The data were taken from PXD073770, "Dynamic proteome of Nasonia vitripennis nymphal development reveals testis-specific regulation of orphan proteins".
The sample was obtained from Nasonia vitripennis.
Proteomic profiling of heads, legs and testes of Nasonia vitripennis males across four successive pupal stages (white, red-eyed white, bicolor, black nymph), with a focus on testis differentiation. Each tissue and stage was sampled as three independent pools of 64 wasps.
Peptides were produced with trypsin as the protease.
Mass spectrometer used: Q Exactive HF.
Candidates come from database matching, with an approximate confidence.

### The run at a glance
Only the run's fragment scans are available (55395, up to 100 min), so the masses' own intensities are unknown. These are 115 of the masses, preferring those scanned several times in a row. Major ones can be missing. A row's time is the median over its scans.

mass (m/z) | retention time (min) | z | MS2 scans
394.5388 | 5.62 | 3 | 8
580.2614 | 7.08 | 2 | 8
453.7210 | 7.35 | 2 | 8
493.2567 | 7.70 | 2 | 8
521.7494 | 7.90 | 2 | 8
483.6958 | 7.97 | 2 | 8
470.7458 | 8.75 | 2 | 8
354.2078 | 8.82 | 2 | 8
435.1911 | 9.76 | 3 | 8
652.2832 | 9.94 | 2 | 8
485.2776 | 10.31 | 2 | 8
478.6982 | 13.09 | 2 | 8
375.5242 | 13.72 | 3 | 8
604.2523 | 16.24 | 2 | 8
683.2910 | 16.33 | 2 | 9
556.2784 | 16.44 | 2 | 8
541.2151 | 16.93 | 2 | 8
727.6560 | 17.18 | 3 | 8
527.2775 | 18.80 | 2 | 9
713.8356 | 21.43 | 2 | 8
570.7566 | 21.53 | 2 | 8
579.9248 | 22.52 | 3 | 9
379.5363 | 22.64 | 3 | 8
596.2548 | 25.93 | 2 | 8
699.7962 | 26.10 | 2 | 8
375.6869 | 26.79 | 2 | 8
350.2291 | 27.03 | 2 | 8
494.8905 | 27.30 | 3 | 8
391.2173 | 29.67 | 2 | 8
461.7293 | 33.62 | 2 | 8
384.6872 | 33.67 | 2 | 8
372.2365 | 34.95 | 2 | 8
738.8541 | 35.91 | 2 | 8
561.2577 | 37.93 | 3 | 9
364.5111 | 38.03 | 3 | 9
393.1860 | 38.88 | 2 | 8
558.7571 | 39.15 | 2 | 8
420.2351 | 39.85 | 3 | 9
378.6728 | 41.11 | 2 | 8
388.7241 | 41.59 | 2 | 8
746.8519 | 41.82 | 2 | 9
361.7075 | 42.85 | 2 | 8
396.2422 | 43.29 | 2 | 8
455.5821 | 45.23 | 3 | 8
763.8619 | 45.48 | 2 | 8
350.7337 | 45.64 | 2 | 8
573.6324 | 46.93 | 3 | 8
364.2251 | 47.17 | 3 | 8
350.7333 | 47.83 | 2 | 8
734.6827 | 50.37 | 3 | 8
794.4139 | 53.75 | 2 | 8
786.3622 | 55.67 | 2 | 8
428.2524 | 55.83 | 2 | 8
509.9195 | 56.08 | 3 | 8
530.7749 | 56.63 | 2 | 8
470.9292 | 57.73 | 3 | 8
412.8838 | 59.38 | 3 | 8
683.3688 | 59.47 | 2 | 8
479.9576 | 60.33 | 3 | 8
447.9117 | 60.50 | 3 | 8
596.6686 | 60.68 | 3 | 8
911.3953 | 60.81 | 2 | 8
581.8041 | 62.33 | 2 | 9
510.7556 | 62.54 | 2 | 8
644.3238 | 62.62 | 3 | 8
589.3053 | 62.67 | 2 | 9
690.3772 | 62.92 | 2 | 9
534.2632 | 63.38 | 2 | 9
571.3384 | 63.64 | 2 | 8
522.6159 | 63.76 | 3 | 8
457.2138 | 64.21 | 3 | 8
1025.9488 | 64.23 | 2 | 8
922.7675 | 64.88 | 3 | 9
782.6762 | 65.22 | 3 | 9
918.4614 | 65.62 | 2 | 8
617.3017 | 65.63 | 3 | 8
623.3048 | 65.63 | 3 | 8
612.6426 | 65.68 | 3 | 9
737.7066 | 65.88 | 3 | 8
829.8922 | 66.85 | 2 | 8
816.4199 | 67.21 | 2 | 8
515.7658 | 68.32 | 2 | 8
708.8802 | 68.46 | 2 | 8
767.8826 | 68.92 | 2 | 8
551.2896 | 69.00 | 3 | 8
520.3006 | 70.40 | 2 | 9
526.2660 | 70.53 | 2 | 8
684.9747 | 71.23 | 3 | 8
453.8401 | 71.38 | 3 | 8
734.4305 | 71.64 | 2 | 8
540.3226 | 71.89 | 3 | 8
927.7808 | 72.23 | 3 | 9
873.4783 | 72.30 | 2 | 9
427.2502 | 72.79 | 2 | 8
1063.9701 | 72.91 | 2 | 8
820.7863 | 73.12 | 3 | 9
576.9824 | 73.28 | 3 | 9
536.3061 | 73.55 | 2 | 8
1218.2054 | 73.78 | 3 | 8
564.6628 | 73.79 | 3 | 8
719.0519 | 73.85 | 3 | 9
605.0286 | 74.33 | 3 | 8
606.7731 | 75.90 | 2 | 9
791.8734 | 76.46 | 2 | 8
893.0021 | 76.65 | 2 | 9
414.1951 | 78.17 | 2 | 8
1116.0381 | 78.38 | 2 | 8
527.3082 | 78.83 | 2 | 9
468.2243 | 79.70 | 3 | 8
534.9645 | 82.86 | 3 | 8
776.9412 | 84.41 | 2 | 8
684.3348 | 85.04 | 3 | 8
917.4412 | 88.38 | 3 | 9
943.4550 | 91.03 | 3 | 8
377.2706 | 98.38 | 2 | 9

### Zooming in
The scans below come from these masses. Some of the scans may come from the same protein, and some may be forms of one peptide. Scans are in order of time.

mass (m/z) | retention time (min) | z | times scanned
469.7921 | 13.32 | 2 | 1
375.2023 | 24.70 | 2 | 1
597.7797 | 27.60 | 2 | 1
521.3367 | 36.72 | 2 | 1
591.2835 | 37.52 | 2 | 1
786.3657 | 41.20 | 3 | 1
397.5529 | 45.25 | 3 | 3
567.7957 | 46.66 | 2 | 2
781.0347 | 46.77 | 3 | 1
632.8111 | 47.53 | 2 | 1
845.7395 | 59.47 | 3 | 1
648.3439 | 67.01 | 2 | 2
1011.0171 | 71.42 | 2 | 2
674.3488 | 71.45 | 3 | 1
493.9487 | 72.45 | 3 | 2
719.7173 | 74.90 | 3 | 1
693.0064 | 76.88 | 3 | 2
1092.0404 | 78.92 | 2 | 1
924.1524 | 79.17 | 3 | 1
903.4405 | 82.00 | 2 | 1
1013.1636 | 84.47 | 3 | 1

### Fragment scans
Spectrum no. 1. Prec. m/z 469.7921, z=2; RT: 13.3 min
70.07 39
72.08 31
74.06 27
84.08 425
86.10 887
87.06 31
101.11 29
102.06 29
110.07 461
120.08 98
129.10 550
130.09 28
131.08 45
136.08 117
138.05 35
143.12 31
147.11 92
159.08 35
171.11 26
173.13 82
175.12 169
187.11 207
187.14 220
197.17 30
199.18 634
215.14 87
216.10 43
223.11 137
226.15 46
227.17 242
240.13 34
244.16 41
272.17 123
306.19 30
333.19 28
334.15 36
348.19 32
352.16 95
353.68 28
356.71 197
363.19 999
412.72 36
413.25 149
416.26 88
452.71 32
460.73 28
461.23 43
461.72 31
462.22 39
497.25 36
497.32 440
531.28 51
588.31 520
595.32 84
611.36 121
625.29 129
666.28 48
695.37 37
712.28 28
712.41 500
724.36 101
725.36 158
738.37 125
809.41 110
Ion assignments: 175.12 y1, 272.17 y2, 497.32 y4, 611.36 y5, 306.19 y5(2+), 712.41 y6, 356.71 y6(2+), 413.25 y7(2+), 227.17 b2, 348.19 y6-NH3(2+), 199.18 a2, 70.07 immonium P, 74.06 immonium T, 84.08 immonium K-NH3, 86.10 immonium L/I, 87.06 immonium N, 101.11 immonium K
Putative IDs:
#1 IITNPKPR (0.99)

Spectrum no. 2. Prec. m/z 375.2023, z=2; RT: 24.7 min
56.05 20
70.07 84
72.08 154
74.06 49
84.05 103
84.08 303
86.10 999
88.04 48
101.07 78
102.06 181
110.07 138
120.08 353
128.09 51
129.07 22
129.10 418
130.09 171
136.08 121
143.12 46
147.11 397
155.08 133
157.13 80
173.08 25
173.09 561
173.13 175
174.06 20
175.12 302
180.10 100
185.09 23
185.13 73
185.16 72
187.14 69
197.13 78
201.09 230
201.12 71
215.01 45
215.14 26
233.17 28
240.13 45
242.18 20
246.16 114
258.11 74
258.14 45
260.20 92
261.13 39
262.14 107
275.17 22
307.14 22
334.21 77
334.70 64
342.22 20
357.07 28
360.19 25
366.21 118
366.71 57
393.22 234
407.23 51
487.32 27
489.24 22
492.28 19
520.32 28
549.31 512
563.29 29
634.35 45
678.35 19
Ion assignments: 175.12 y1, 246.16 y2, 393.22 y3, 549.31 y5, 678.35 y6, 201.09 b2, 258.11 b3, 173.09 a2, 72.08 immonium V, 84.05 immonium E-H2O, 102.06 immonium E, 120.08 immonium F
Putative IDs:
#1 AEGVFAR (0.99)

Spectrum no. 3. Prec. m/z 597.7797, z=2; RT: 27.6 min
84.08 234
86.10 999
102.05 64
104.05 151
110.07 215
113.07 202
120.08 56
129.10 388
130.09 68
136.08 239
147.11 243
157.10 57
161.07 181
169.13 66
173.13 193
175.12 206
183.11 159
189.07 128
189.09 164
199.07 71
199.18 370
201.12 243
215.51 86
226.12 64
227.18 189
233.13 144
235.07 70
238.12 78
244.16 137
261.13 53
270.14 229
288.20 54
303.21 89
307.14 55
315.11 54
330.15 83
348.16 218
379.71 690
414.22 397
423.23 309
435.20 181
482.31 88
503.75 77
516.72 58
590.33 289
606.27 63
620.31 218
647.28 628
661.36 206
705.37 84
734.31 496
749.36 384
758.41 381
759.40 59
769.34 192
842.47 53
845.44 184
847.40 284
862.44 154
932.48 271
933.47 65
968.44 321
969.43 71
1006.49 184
Ion assignments: 147.11 y1, 307.14 y2, 435.20 y4, 647.28 y6, 734.31 y7, 847.40 y8, 201.12 b2, 348.16 b3, 129.10 y1-H2O, 130.09 y1-NH3, 183.11 b2-H2O, 330.15 b3-H2O, 173.13 a2, 84.08 immonium K-NH3, 86.10 immonium L/I, 104.05 immonium M
Putative IDs:
#1 LSM(ox)LSPDGAC(cam)K (0.99)

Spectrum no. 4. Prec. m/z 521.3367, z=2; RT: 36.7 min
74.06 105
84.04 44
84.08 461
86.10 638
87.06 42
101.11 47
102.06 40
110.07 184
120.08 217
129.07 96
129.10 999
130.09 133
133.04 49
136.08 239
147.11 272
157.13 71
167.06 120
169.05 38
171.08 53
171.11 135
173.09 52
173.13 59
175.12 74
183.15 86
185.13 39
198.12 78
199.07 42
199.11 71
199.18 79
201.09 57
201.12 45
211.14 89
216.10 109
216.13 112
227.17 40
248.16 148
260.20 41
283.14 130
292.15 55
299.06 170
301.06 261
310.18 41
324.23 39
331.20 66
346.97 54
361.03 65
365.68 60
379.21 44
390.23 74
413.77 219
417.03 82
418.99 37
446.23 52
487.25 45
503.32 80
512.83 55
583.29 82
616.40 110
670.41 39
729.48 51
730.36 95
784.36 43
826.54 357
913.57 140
Ion assignments: 147.11 y1, 390.23 y4, 503.32 y5, 616.40 y6, 729.48 y7, 826.54 y8, 413.77 y8(2+), 913.57 y9, 216.13 b2, 129.10 y1-H2O, 130.09 y1-NH3, 198.12 b2-H2O, 199.11 b2-NH3, 101.11 a1, 512.83 precursor-NH3(2+), 324.23 int. PLL, 84.08 immonium K-NH3, 86.10 immonium L/I
Putative IDs:
#1 KSPLLLGSVK (0.99)

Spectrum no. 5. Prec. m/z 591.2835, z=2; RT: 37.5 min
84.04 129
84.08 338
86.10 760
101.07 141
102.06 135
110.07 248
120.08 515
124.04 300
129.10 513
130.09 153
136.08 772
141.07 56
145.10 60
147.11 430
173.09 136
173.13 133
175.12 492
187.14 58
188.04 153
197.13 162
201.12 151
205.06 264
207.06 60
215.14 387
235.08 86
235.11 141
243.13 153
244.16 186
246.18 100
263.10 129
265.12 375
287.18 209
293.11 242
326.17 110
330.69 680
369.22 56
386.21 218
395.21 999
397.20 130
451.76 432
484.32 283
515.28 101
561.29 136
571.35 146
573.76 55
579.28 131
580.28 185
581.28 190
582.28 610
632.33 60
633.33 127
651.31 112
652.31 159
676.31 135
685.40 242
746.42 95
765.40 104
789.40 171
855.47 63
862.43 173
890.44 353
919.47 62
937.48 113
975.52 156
Ion assignments: 175.12 y1, 484.32 y4, 571.35 y5, 685.40 y6, 919.47 y8, 263.10 b2, 855.47 y8-CH4SO, 235.11 a2, 582.28 precursor-H2O(2+), 86.10 immonium L/I, 120.08 immonium F
Putative IDs:
#1 FDSM(ox)NSPLVR (0.99)

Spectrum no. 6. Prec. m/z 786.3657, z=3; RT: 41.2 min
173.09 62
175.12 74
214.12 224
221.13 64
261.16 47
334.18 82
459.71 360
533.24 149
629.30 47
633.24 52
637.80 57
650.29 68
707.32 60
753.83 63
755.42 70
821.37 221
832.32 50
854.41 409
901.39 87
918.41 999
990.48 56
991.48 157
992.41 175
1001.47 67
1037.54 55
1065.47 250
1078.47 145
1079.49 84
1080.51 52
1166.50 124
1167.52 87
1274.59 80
Ion assignments: 261.16 y2, 650.29 y5, 707.32 y6, 821.37 y7, 918.41 y8, 459.71 y8(2+), 1065.47 y9, 533.24 y9(2+), 214.12 b2, 1078.47 b10, 854.41 b16(2+), 901.39 y8-NH3, 633.24 b6-NH3, 1274.59 b12-H2O, 637.80 b12-H2O(2+)
Putative IDs:
#1 VNTDGYKDQGITFPNGNM(ox)QNK (0.90)

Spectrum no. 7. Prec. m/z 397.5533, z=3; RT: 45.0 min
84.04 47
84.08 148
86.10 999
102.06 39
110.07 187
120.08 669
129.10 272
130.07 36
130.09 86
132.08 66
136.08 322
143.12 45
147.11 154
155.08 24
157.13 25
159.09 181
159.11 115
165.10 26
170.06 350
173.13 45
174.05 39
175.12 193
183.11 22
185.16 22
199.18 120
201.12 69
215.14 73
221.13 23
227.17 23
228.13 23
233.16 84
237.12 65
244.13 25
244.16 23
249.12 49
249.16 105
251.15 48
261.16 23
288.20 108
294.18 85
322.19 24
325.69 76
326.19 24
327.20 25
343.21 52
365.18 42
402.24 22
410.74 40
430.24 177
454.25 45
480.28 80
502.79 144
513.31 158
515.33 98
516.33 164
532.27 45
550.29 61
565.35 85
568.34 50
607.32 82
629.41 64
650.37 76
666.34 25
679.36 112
Ion assignments: 175.12 y1, 343.21 y3, 513.31 y5, 650.37 y6, 325.69 y6(2+), 410.74 y8(2+), 454.25 y9(2+), 502.79 y10(2+), 326.19 y3-NH3, 86.10 immonium L/I, 110.07 immonium H, 159.09 immonium W
Putative IDs:
#1 WPSGIHGLPAR (0.99)

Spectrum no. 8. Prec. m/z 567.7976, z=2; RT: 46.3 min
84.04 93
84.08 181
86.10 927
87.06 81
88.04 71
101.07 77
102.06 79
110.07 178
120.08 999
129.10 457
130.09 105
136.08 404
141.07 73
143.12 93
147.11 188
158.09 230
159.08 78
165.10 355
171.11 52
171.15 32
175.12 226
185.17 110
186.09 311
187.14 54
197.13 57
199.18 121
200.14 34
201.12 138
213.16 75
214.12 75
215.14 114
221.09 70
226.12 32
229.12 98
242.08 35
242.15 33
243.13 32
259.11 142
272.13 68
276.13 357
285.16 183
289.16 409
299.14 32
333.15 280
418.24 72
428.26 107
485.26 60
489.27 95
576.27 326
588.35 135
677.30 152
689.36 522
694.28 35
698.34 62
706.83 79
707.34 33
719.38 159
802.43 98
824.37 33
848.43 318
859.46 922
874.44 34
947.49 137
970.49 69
Ion assignments: 175.12 y1, 289.16 y2, 576.27 y5, 689.36 y6, 802.43 y7, 859.46 y8, 276.13 b2, 333.15 b3, 158.09 y1-NH3, 272.13 y2-NH3, 970.49 y9-NH3, 485.26 y9-H2O(2+), 259.11 b2-NH3, 141.07 int. SA-H2O, 143.12 int. GI-CO, 159.08 int. SA, 171.11 int. GI, 201.12 int. LS, 84.04 immonium E-H2O, 86.10 immonium L/I, 87.06 immonium N, 101.07 immonium Q, 102.06 immonium E, 120.08 immonium F
Putative IDs:
#1 FQGILSAENR (0.99)
Probably mixed in: NAVEMVSNIR (2+), giving 186.09 b2, 285.16 b3, 588.35 y5, 719.38 y6, 848.43 y7

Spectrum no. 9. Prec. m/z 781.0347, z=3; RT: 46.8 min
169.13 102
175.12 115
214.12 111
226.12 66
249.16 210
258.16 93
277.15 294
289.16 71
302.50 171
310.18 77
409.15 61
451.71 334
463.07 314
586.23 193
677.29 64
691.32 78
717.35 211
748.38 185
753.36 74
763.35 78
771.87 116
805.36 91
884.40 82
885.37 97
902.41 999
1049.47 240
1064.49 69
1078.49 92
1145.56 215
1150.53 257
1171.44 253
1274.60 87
Relative to scan 6, this peptide measures about 15.99 Da lighter. Recurring here: scan 6's b2 and b10. Shifted by that mass, divided by the ion's charge: that scan's y6 to 691.32, y7 to 805.36, y8 to 902.41, y8(2+) to 451.71, y9 to 1049.47.
Ion assignments: 691.32 y6, 805.36 y7, 902.41 y8, 451.71 y8(2+), 1049.47 y9, 1150.53 y10, 1064.49 y19(2+), 214.12 b2, 1078.49 b10, 1274.60 b12-H2O
Putative IDs:
#1 VNTDGYKDQGITFPNGNMQNK (0.90)

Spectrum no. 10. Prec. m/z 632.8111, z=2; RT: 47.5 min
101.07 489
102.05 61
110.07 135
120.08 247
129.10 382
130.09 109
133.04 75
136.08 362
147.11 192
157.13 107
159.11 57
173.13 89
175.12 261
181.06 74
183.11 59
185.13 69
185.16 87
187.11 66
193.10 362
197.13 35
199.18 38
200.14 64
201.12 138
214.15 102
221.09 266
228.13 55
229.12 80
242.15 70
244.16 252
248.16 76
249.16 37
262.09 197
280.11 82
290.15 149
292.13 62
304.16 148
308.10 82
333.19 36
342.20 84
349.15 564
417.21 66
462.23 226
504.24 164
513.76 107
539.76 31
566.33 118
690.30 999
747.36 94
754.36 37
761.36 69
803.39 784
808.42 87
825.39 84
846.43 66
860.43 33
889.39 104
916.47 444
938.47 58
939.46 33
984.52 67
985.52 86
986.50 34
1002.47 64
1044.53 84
Ion assignments: 175.12 y1, 304.16 y2, 504.24 y4, 690.30 y6, 803.39 y7, 916.47 y8, 1044.53 y9, 221.09 b2, 349.15 b3, 462.23 b4, 513.76 y9-H2O(2+), 193.10 a2, 214.15 int. QI-CO, 242.15 int. QI, 292.13 int. YQ, 101.07 immonium Q, 102.05 immonium E, 136.08 immonium Y
Putative IDs:
#1 GYQILGEAEER (0.99)

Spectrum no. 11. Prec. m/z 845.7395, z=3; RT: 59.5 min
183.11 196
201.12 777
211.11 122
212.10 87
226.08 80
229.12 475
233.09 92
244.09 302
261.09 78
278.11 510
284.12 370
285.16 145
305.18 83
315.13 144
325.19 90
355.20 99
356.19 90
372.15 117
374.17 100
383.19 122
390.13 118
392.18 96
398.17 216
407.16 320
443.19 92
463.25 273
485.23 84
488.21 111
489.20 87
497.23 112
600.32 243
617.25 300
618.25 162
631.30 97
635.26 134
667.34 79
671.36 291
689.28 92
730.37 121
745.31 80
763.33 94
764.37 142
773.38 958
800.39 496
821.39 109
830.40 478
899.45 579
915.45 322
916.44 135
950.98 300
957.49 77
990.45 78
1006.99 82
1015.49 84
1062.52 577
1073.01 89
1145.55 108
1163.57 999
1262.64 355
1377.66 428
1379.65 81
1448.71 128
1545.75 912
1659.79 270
Ion assignments: 305.18 y3, 463.25 y5, 600.32 y6, 671.36 y7, 800.39 y8, 899.45 y9, 1062.52 y10, 1163.57 y11, 1262.64 y12, 1377.66 y13, 1448.71 y14, 1545.75 y15, 773.38 y15(2+), 1659.79 y16, 830.40 y16(2+), 915.45 y18(2+), 950.98 y19(2+), 1015.49 y20(2+), 229.12 b2, 392.18 b3, 635.26 b5, 763.33 b7, 990.45 b9, 1145.55 y11-H2O, 764.37 y15-H2O(2+), 821.39 y16-H2O(2+), 1006.99 y20-NH3(2+), 211.11 b2-H2O, 374.17 b3-H2O, 488.21 b4-H2O, 489.20 b4-NH3, 617.25 b5-H2O, 618.25 b5-NH3, 689.28 b6-NH3, 745.31 b7-H2O, 201.12 a2, 212.10 int. NP, 226.08 int. NE-H2O, 244.09 int. NE, 278.11 int. YN, 284.12 int. PAD, 285.16 int. GIN, 315.13 int. NEA, 325.19 int. INP, 356.19 int. AGIN, 372.15 int. NEAG, 383.19 int. PADV, 398.17 int. NPAD, 407.16 int. YNE
Putative IDs:
#1 EVYNEAGINPADVTYVEAHGTGTK (0.99)

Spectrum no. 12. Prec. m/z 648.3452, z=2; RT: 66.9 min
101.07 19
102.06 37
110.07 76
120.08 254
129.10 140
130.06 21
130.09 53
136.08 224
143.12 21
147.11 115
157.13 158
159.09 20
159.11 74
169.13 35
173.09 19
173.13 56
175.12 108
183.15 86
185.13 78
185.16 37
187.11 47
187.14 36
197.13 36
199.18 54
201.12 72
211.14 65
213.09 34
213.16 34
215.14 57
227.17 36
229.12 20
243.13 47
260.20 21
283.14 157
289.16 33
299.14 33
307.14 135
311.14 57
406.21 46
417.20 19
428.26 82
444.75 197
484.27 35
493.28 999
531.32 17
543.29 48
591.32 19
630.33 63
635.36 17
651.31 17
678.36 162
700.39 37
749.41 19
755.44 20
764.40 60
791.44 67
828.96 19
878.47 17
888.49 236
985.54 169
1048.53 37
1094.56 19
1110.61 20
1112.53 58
Ion assignments: 175.12 y1, 428.26 y4, 591.32 y5, 678.36 y6, 791.44 y7, 888.49 y8, 444.75 y8(2+), 985.54 y9, 493.28 y9(2+), 311.14 b2, 484.27 y9-H2O(2+), 283.14 a2, 169.13 int. PV-CO, 173.13 int. IS-CO, 183.15 int. PI-CO, 197.13 int. PV, 201.12 int. IS, 211.14 int. PI, 120.08 immonium F, 136.08 immonium Y
Putative IDs:
#1 FYPPISYPVGR (0.99)

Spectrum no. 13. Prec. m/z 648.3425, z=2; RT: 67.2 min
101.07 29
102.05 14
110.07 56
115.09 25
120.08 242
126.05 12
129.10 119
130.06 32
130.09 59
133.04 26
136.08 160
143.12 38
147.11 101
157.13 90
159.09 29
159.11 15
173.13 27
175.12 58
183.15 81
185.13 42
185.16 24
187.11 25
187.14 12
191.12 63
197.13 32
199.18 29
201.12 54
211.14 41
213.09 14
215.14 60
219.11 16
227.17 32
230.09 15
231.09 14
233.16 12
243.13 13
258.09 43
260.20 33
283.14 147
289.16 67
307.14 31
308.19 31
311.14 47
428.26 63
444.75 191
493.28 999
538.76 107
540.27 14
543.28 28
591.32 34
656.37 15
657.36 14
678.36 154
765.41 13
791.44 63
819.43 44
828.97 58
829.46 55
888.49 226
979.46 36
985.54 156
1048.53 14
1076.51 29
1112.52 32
Same precursor as scan 12 and at about the same time. Recurring here: that scan's y4, y5, y6, y7, y8, y8(2+), y9 and y9(2+).
Ion assignments: 175.12 y1, 428.26 y4, 591.32 y5, 678.36 y6, 791.44 y7, 888.49 y8, 444.75 y8(2+), 985.54 y9, 493.28 y9(2+), 311.14 b2, 283.14 a2, 173.13 int. IS-CO, 183.15 int. PI-CO, 197.13 int. PV, 201.12 int. IS, 211.14 int. PI, 308.19 int. PPI, 120.08 immonium F, 136.08 immonium Y
Putative IDs:
#1 FYPPISYPVGR (0.99)

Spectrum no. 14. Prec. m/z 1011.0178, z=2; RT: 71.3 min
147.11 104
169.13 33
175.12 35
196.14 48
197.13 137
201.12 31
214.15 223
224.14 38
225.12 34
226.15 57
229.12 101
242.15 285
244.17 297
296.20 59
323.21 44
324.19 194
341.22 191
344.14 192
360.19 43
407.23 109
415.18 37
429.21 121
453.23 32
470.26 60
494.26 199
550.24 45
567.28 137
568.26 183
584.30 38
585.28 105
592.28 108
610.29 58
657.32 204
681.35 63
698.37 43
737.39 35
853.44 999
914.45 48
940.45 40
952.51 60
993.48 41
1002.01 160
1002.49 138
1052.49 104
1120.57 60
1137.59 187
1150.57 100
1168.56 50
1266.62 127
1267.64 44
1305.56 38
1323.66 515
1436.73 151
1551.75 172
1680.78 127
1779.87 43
Ion assignments: 147.11 y1, 244.17 y2, 407.23 y3, 494.26 y4, 657.32 y5, 853.44 y7, 952.51 y8, 1137.59 y10, 1266.62 y11, 1323.66 y12, 1436.73 y13, 1551.75 y14, 1680.78 y15, 1779.87 y16, 242.15 b2, 341.22 b3, 470.26 b4, 585.28 b5, 698.37 b6, 1168.56 b11, 226.15 y2-H2O, 1120.57 y10-NH3, 224.14 b2-H2O, 225.12 b2-NH3, 323.21 b3-H2O, 324.19 b3-NH3, 453.23 b4-NH3, 567.28 b5-H2O, 568.26 b5-NH3, 681.35 b6-NH3, 737.39 b7-H2O, 1052.49 b10-NH3, 1150.57 b11-H2O, 214.15 a2, 1002.01 precursor-H2O(2+), 1002.49 precursor-NH3(2+), 169.13 int. VP-CO, 197.13 int. VP, 201.12 int. VE-CO, 229.12 int. VE, 296.20 int. VPV, 344.14 int. VED, 360.19 int. PVY, 415.18 int. EDLG, 610.29 int. PVYSY
Putative IDs:
#1 QLVEDLGEQGVPVYSYPK (0.99)

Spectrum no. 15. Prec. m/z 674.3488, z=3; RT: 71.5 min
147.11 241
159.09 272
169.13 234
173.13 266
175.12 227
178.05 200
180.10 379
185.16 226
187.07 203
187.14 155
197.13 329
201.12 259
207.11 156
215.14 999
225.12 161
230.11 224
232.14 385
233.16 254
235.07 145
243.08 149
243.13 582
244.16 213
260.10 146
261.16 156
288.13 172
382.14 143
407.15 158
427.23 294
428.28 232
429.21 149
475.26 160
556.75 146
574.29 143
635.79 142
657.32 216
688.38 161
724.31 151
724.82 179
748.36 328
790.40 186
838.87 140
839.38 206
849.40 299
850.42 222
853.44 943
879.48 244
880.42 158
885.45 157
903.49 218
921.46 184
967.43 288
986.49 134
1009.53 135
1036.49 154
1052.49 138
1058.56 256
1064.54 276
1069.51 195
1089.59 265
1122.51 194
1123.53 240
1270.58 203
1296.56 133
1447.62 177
The same neutral mass as scan 14, at another charge and at about the same time. The peaks in common include scan 14's y1, y2, y5 and y7.
Ion assignments: 147.11 y1, 244.16 y2, 657.32 y5, 853.44 y7, 427.23 y7(2+), 1009.53 y9, 1069.51 b10, 225.12 b2-NH3, 1052.49 b10-NH3
Putative IDs:
#1 QLVEDLGEQGVPVYSYPK (0.90)

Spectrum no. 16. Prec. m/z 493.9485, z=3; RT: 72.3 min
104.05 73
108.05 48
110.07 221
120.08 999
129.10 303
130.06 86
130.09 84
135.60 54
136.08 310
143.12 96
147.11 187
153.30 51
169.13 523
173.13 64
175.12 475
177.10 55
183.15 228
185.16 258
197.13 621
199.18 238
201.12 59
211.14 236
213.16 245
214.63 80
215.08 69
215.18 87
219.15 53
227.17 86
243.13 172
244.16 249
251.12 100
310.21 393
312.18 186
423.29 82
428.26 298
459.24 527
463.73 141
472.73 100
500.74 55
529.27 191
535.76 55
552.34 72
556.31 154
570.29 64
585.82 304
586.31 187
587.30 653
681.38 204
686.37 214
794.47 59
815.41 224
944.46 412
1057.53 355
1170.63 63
Ion assignments: 175.12 y1, 312.18 y2, 459.24 y3, 587.30 y4, 686.37 y5, 815.41 y6, 944.46 y7, 472.73 y7(2+), 1057.53 y8, 529.27 y8(2+), 1170.63 y9, 585.82 y9(2+), 211.14 b2, 310.21 b3, 423.29 b4, 794.47 b7, 463.73 y7-H2O(2+), 183.15 a2, 169.13 int. PV-CO, 185.16 int. VI-CO, 197.13 int. PV, 199.18 int. IL-CO, 213.16 int. VI, 227.17 int. IL, 243.13 int. LE, 552.34 int. PVILE, 681.38 int. PVILEE, 110.07 immonium H, 120.08 immonium F
Putative IDs:
#1 LPVILEEVQFHR (0.99)

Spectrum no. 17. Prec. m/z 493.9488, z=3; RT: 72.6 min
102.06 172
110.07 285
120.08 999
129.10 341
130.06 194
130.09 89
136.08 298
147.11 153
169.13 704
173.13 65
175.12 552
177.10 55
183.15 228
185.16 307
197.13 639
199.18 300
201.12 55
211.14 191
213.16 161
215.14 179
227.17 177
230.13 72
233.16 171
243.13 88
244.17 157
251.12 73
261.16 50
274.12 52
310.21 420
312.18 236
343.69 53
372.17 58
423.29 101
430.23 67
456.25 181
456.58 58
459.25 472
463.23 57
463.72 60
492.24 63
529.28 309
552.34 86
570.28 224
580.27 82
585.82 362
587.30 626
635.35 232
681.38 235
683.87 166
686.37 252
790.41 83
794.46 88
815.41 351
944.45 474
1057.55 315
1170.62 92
The same precursor as scan 16 and at about the same time. Recurring here: that scan's y4, y5, y6, y7, y8, y8(2+), y9 and y9(2+).
Ion assignments: 175.12 y1, 312.18 y2, 459.25 y3, 230.13 y3(2+), 587.30 y4, 686.37 y5, 343.69 y5(2+), 815.41 y6, 944.45 y7, 1057.55 y8, 529.28 y8(2+), 1170.62 y9, 585.82 y9(2+), 635.35 y10(2+), 683.87 y11(2+), 456.25 y11(3+), 211.14 b2, 310.21 b3, 423.29 b4, 794.46 b7, 570.28 y4-NH3, 463.72 y7-H2O(2+), 183.15 a2, 169.13 int. PV-CO, 185.16 int. VI-CO, 197.13 int. PV, 199.18 int. IL-CO, 213.16 int. VI, 215.14 int. LE-CO, 227.17 int. IL, 243.13 int. LE, 372.17 int. LEE, 552.34 int. PVILE, 681.38 int. PVILEE, 102.06 immonium E, 110.07 immonium H, 120.08 immonium F
Putative IDs:
#1 LPVILEEVQFHR (0.99)

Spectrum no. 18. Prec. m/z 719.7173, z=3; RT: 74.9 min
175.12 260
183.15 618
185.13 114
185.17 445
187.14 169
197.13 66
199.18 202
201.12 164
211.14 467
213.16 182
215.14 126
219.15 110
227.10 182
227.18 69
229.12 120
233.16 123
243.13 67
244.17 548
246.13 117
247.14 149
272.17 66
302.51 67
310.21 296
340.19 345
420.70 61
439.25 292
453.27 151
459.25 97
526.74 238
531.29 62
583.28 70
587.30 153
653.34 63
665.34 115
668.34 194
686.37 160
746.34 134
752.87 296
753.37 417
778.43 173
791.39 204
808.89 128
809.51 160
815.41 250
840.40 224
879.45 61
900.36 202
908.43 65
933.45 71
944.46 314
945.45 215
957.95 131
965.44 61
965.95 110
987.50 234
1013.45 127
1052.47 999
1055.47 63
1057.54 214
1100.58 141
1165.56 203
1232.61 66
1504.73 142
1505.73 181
Relative to scan 17, the neutral mass is about 677.31 Da heavier. The peaks in common include scan 17's y1, y3, y4, y5, y6, y7 and y8. Moved by the same mass: scan 17's b3 to 987.50 (b9 here), b4 to 1100.58 (b10 here).
Ion assignments: 175.12 y1, 459.25 y3, 587.30 y4, 686.37 y5, 815.41 y6, 944.46 y7, 1057.54 y8, 791.39 b7, 987.50 b9, 1100.58 b10
Putative IDs:
#1 GAEYEKLPVILEEVQFHR (0.99)
Probably mixed in: IVPIVEPEILPDGDHDLQR (3+), giving 213.16 b2, 310.21 b3, 531.29 y4, 668.34 y5, 840.40 y7, 1052.47 y9, 1165.56 y10, 1504.73 y13

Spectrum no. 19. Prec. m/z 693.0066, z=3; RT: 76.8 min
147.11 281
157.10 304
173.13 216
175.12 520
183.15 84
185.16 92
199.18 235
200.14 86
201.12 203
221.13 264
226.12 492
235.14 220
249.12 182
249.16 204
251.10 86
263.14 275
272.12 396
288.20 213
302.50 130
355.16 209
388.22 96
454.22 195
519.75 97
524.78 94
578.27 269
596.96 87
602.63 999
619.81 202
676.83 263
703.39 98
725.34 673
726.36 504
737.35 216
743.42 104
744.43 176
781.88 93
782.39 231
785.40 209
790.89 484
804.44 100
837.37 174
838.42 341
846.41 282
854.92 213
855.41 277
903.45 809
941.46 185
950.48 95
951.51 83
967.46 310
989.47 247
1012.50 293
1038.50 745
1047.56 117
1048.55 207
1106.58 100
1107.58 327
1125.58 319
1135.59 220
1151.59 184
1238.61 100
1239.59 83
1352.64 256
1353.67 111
Ion assignments: 175.12 y1, 578.27 y4, 838.42 y6, 967.46 y7, 1038.50 y8, 519.75 y8(2+), 1151.59 y9, 1238.61 y10, 619.81 y10(2+), 676.83 y11(2+), 726.36 y12(2+), 790.89 y13(2+), 854.92 y14(2+), 903.45 y15(2+), 602.63 y15(3+), 989.47 y17(2+), 157.10 b2, 272.12 b3, 725.34 b7, 1239.59 b12, 1352.64 b13, 781.88 y13-H2O(2+), 782.39 y13-NH3(2+), 846.41 y14-NH3(2+), 173.13 int. SI-CO, 201.12 int. SI, 226.12 int. PQ, 355.16 int. PQE, 855.41 y14(2+) M+1
Putative IDs:
#1 VGDPQEVNSIAELFC(cam)KDR (0.99)

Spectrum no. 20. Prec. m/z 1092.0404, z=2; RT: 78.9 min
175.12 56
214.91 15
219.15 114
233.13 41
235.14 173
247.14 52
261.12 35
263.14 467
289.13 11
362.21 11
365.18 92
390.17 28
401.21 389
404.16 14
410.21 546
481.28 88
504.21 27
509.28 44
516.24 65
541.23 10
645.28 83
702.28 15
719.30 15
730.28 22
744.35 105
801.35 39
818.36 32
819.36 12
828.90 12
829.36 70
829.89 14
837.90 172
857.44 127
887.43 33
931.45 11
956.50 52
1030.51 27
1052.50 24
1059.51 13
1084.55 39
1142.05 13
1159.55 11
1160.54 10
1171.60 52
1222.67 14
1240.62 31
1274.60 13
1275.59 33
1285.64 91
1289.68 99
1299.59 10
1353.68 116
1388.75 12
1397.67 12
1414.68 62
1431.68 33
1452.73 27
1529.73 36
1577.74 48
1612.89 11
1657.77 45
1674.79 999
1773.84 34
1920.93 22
Ion assignments: 175.12 y1, 401.21 y3, 516.24 y4, 645.28 y5, 744.35 y6, 857.44 y7, 956.50 y8, 1084.55 y9, 1171.60 y10, 1285.64 y11, 1414.68 y12, 1577.74 y13, 1674.79 y14, 837.90 y14(2+), 887.43 y15(2+), 1920.93 y16, 263.14 b2, 410.21 b3, 509.28 b4, 1657.77 y14-NH3, 828.90 y14-H2O(2+), 235.14 a2, 481.28 a4, 219.15 int. VF-CO, 233.13 int. PY-CO, 247.14 int. VF, 261.12 int. PY, 390.17 int. PYE, 719.30 int. PYENSQ
Putative IDs:
#1 YVFVPYENSQVLVEDPER (0.99)

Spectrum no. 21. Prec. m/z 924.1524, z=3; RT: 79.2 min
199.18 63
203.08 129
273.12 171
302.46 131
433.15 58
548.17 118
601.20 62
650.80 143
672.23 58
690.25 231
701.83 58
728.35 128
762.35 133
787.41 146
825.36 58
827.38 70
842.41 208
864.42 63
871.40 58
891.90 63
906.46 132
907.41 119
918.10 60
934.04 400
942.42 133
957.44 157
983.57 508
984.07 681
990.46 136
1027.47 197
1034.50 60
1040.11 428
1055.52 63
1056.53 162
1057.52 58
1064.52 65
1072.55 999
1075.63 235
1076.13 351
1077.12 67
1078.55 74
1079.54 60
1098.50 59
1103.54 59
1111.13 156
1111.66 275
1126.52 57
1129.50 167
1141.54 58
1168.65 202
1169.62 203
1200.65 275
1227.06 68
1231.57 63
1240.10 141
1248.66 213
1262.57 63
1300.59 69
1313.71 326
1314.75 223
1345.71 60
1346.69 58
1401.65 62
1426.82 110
Ion assignments: 787.41 y6, 1072.55 y9, 1200.65 y10, 1313.71 y11, 1426.82 y12, 934.04 y17(2+), 983.57 y18(2+), 1040.11 y19(2+), 1075.63 y20(2+), 1111.13 y21(2+), 1168.65 y22(2+), 1248.66 y23(2+), 273.12 b3, 433.15 b4, 548.17 b5, 690.25 b7, 1055.52 y9-NH3, 601.20 b6-H2O, 672.23 b7-H2O, 1098.50 b12-NH3, 984.07 y18(2+) M+1, 1056.53 y9-NH3 M+1, 1076.13 y20(2+) M+1
Putative IDs:
#1 SGQC(cam)DAAIVGGVNLLLKPTSSLQFHR via the M+2 peak (0.90)

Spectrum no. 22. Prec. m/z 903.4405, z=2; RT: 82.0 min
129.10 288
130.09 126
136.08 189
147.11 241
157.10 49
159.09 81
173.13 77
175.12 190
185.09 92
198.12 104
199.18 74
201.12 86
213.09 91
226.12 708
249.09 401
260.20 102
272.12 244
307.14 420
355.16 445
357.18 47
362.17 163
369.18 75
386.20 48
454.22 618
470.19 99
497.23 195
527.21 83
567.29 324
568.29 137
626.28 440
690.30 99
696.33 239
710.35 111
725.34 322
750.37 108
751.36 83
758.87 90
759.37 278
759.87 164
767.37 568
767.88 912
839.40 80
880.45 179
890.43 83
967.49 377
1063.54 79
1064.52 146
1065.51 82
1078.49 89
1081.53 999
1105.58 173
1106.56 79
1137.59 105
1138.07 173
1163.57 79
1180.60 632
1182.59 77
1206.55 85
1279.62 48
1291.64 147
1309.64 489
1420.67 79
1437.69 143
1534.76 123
Against scan 19, the neutral mass is about 271.13 Da lighter. The peaks in common include that scan's b2, b3 and b7. Shifted by that mass: scan 19's y4 to 307.14 (y2 here), y6 to 567.29 (y4 here), y7 to 696.33 (y5 here), y8 to 767.37 (y6 here), y9 to 880.45 (y7 here).
Ion assignments: 147.11 y1, 307.14 y2, 567.29 y4, 696.33 y5, 767.37 y6, 880.45 y7, 967.49 y8, 1081.53 y9, 1180.60 y10, 1309.64 y11, 1437.69 y12, 1534.76 y13, 767.88 y13(2+), 157.10 b2, 272.12 b3, 369.18 b4, 497.23 b5, 626.28 b6, 725.34 b7, 130.09 y1-NH3, 1163.57 y10-NH3, 1291.64 y11-H2O, 1420.67 y12-NH3, 710.35 y12-H2O(2+), 758.87 y13-H2O(2+), 129.10 a2, 173.13 int. SI-CO, 185.09 int. DP-CO, 198.12 int. PQ-CO, 201.12 int. SI, 213.09 int. DP, 226.12 int. PQ, 355.16 int. PQE, 357.18 int. QEV, 386.20 int. NSIA, 470.19 int. DPQE
Putative IDs:
#1 VGDPQEVNSIAELFC(cam)K (0.99)

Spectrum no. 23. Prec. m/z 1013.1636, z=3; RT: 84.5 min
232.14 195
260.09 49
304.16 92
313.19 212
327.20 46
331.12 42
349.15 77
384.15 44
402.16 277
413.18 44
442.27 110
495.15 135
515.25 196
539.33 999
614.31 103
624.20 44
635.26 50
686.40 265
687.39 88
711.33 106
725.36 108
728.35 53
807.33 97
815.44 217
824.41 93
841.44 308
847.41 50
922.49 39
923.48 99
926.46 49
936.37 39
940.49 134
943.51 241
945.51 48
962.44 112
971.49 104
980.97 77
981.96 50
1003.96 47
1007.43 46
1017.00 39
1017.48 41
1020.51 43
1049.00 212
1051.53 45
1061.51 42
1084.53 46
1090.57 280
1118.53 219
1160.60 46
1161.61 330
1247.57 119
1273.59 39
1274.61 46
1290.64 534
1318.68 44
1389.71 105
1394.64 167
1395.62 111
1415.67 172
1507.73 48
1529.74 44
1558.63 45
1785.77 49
Ion assignments: 304.16 y2, 635.26 y5, 847.41 y7, 962.44 y8, 1061.51 y9, 1118.53 y10, 1247.57 y11, 1394.64 y12, 1507.73 y13, 1084.53 y18(2+), 1274.61 b11, 402.16 y3-NH3
Putative IDs:
#1 LPESSNIEEFKQQLFEGVDLVTDDER (0.90)

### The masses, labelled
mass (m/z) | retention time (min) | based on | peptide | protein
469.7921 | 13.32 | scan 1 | IITNPKPR | Fatty acid synthase (A0A7M7GC03)
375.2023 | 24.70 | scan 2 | AEGVFAR | Fatty acid synthase (A0A7M7GC03)
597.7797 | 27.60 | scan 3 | LSM(ox)LSPDGAC(cam)K | Fatty acid synthase (A0A7M7GC03)
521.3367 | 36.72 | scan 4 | KSPLLLGSVK | Fatty acid synthase (A0A7M7GC03)
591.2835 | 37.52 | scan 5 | FDSM(ox)NSPLVR | Fatty acid synthase (A0A7M7GC03)
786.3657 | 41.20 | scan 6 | VNTDGYKDQGITFPNGNM(ox)QNK | Fatty acid synthase (A0A7M7GC03)
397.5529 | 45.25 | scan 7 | WPSGIHGLPAR | Fatty acid synthase (A0A7M7GC03)
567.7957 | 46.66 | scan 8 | FQGILSAENR | Fatty acid synthase (A0A7M7GC03)
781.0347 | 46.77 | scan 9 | VNTDGYKDQGITFPNGNMQNK | Fatty acid synthase (A0A7M7GC03)
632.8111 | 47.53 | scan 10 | GYQILGEAEER | Fatty acid synthase (A0A7M7GC03)
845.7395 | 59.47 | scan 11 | EVYNEAGINPADVTYVEAHGTGTK | Fatty acid synthase (A0A7M7GC03)
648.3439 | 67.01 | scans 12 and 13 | FYPPISYPVGR | Fatty acid synthase (A0A7M7GC03)
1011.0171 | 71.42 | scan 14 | QLVEDLGEQGVPVYSYPK | Fatty acid synthase (A0A7M7GC03)
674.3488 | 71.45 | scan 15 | QLVEDLGEQGVPVYSYPK | Fatty acid synthase (A0A7M7GC03)
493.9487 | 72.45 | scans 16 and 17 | LPVILEEVQFHR | Fatty acid synthase (A0A7M7GC03)
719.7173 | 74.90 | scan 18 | GAEYEKLPVILEEVQFHR | Fatty acid synthase (A0A7M7GC03)
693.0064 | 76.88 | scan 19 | VGDPQEVNSIAELFC(cam)KDR | Fatty acid synthase (A0A7M7GC03)
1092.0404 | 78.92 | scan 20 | YVFVPYENSQVLVEDPER | Fatty acid synthase (A0A7M7GC03)
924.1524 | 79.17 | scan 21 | SGQC(cam)DAAIVGGVNLLLKPTSSLQFHR via the M+2 peak | Fatty acid synthase (A0A7M7GC03)
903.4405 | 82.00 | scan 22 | VGDPQEVNSIAELFC(cam)K | Fatty acid synthase (A0A7M7GC03)
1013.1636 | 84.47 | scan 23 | LPESSNIEEFKQQLFEGVDLVTDDER | Fatty acid synthase (A0A7M7GC03)

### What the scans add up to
- Scans 1, 2, 3, 4, 5, 6, 7, 8, 9, 10, 11, 12, 13, 14, 15, 16, 17, 18, 19, 20, 21, 22 and 23: 19 peptides of Fatty acid synthase (100121447, A0A7M7GC03). These scans cover residues 5-14, 39-64, 66-76, 203-239, 277-297, 301-352, 495-505, 692-698, 726-733, 840-850, 925-942, 1026-1035, 1085-1102 and 1136-1153 of its 2398 residues.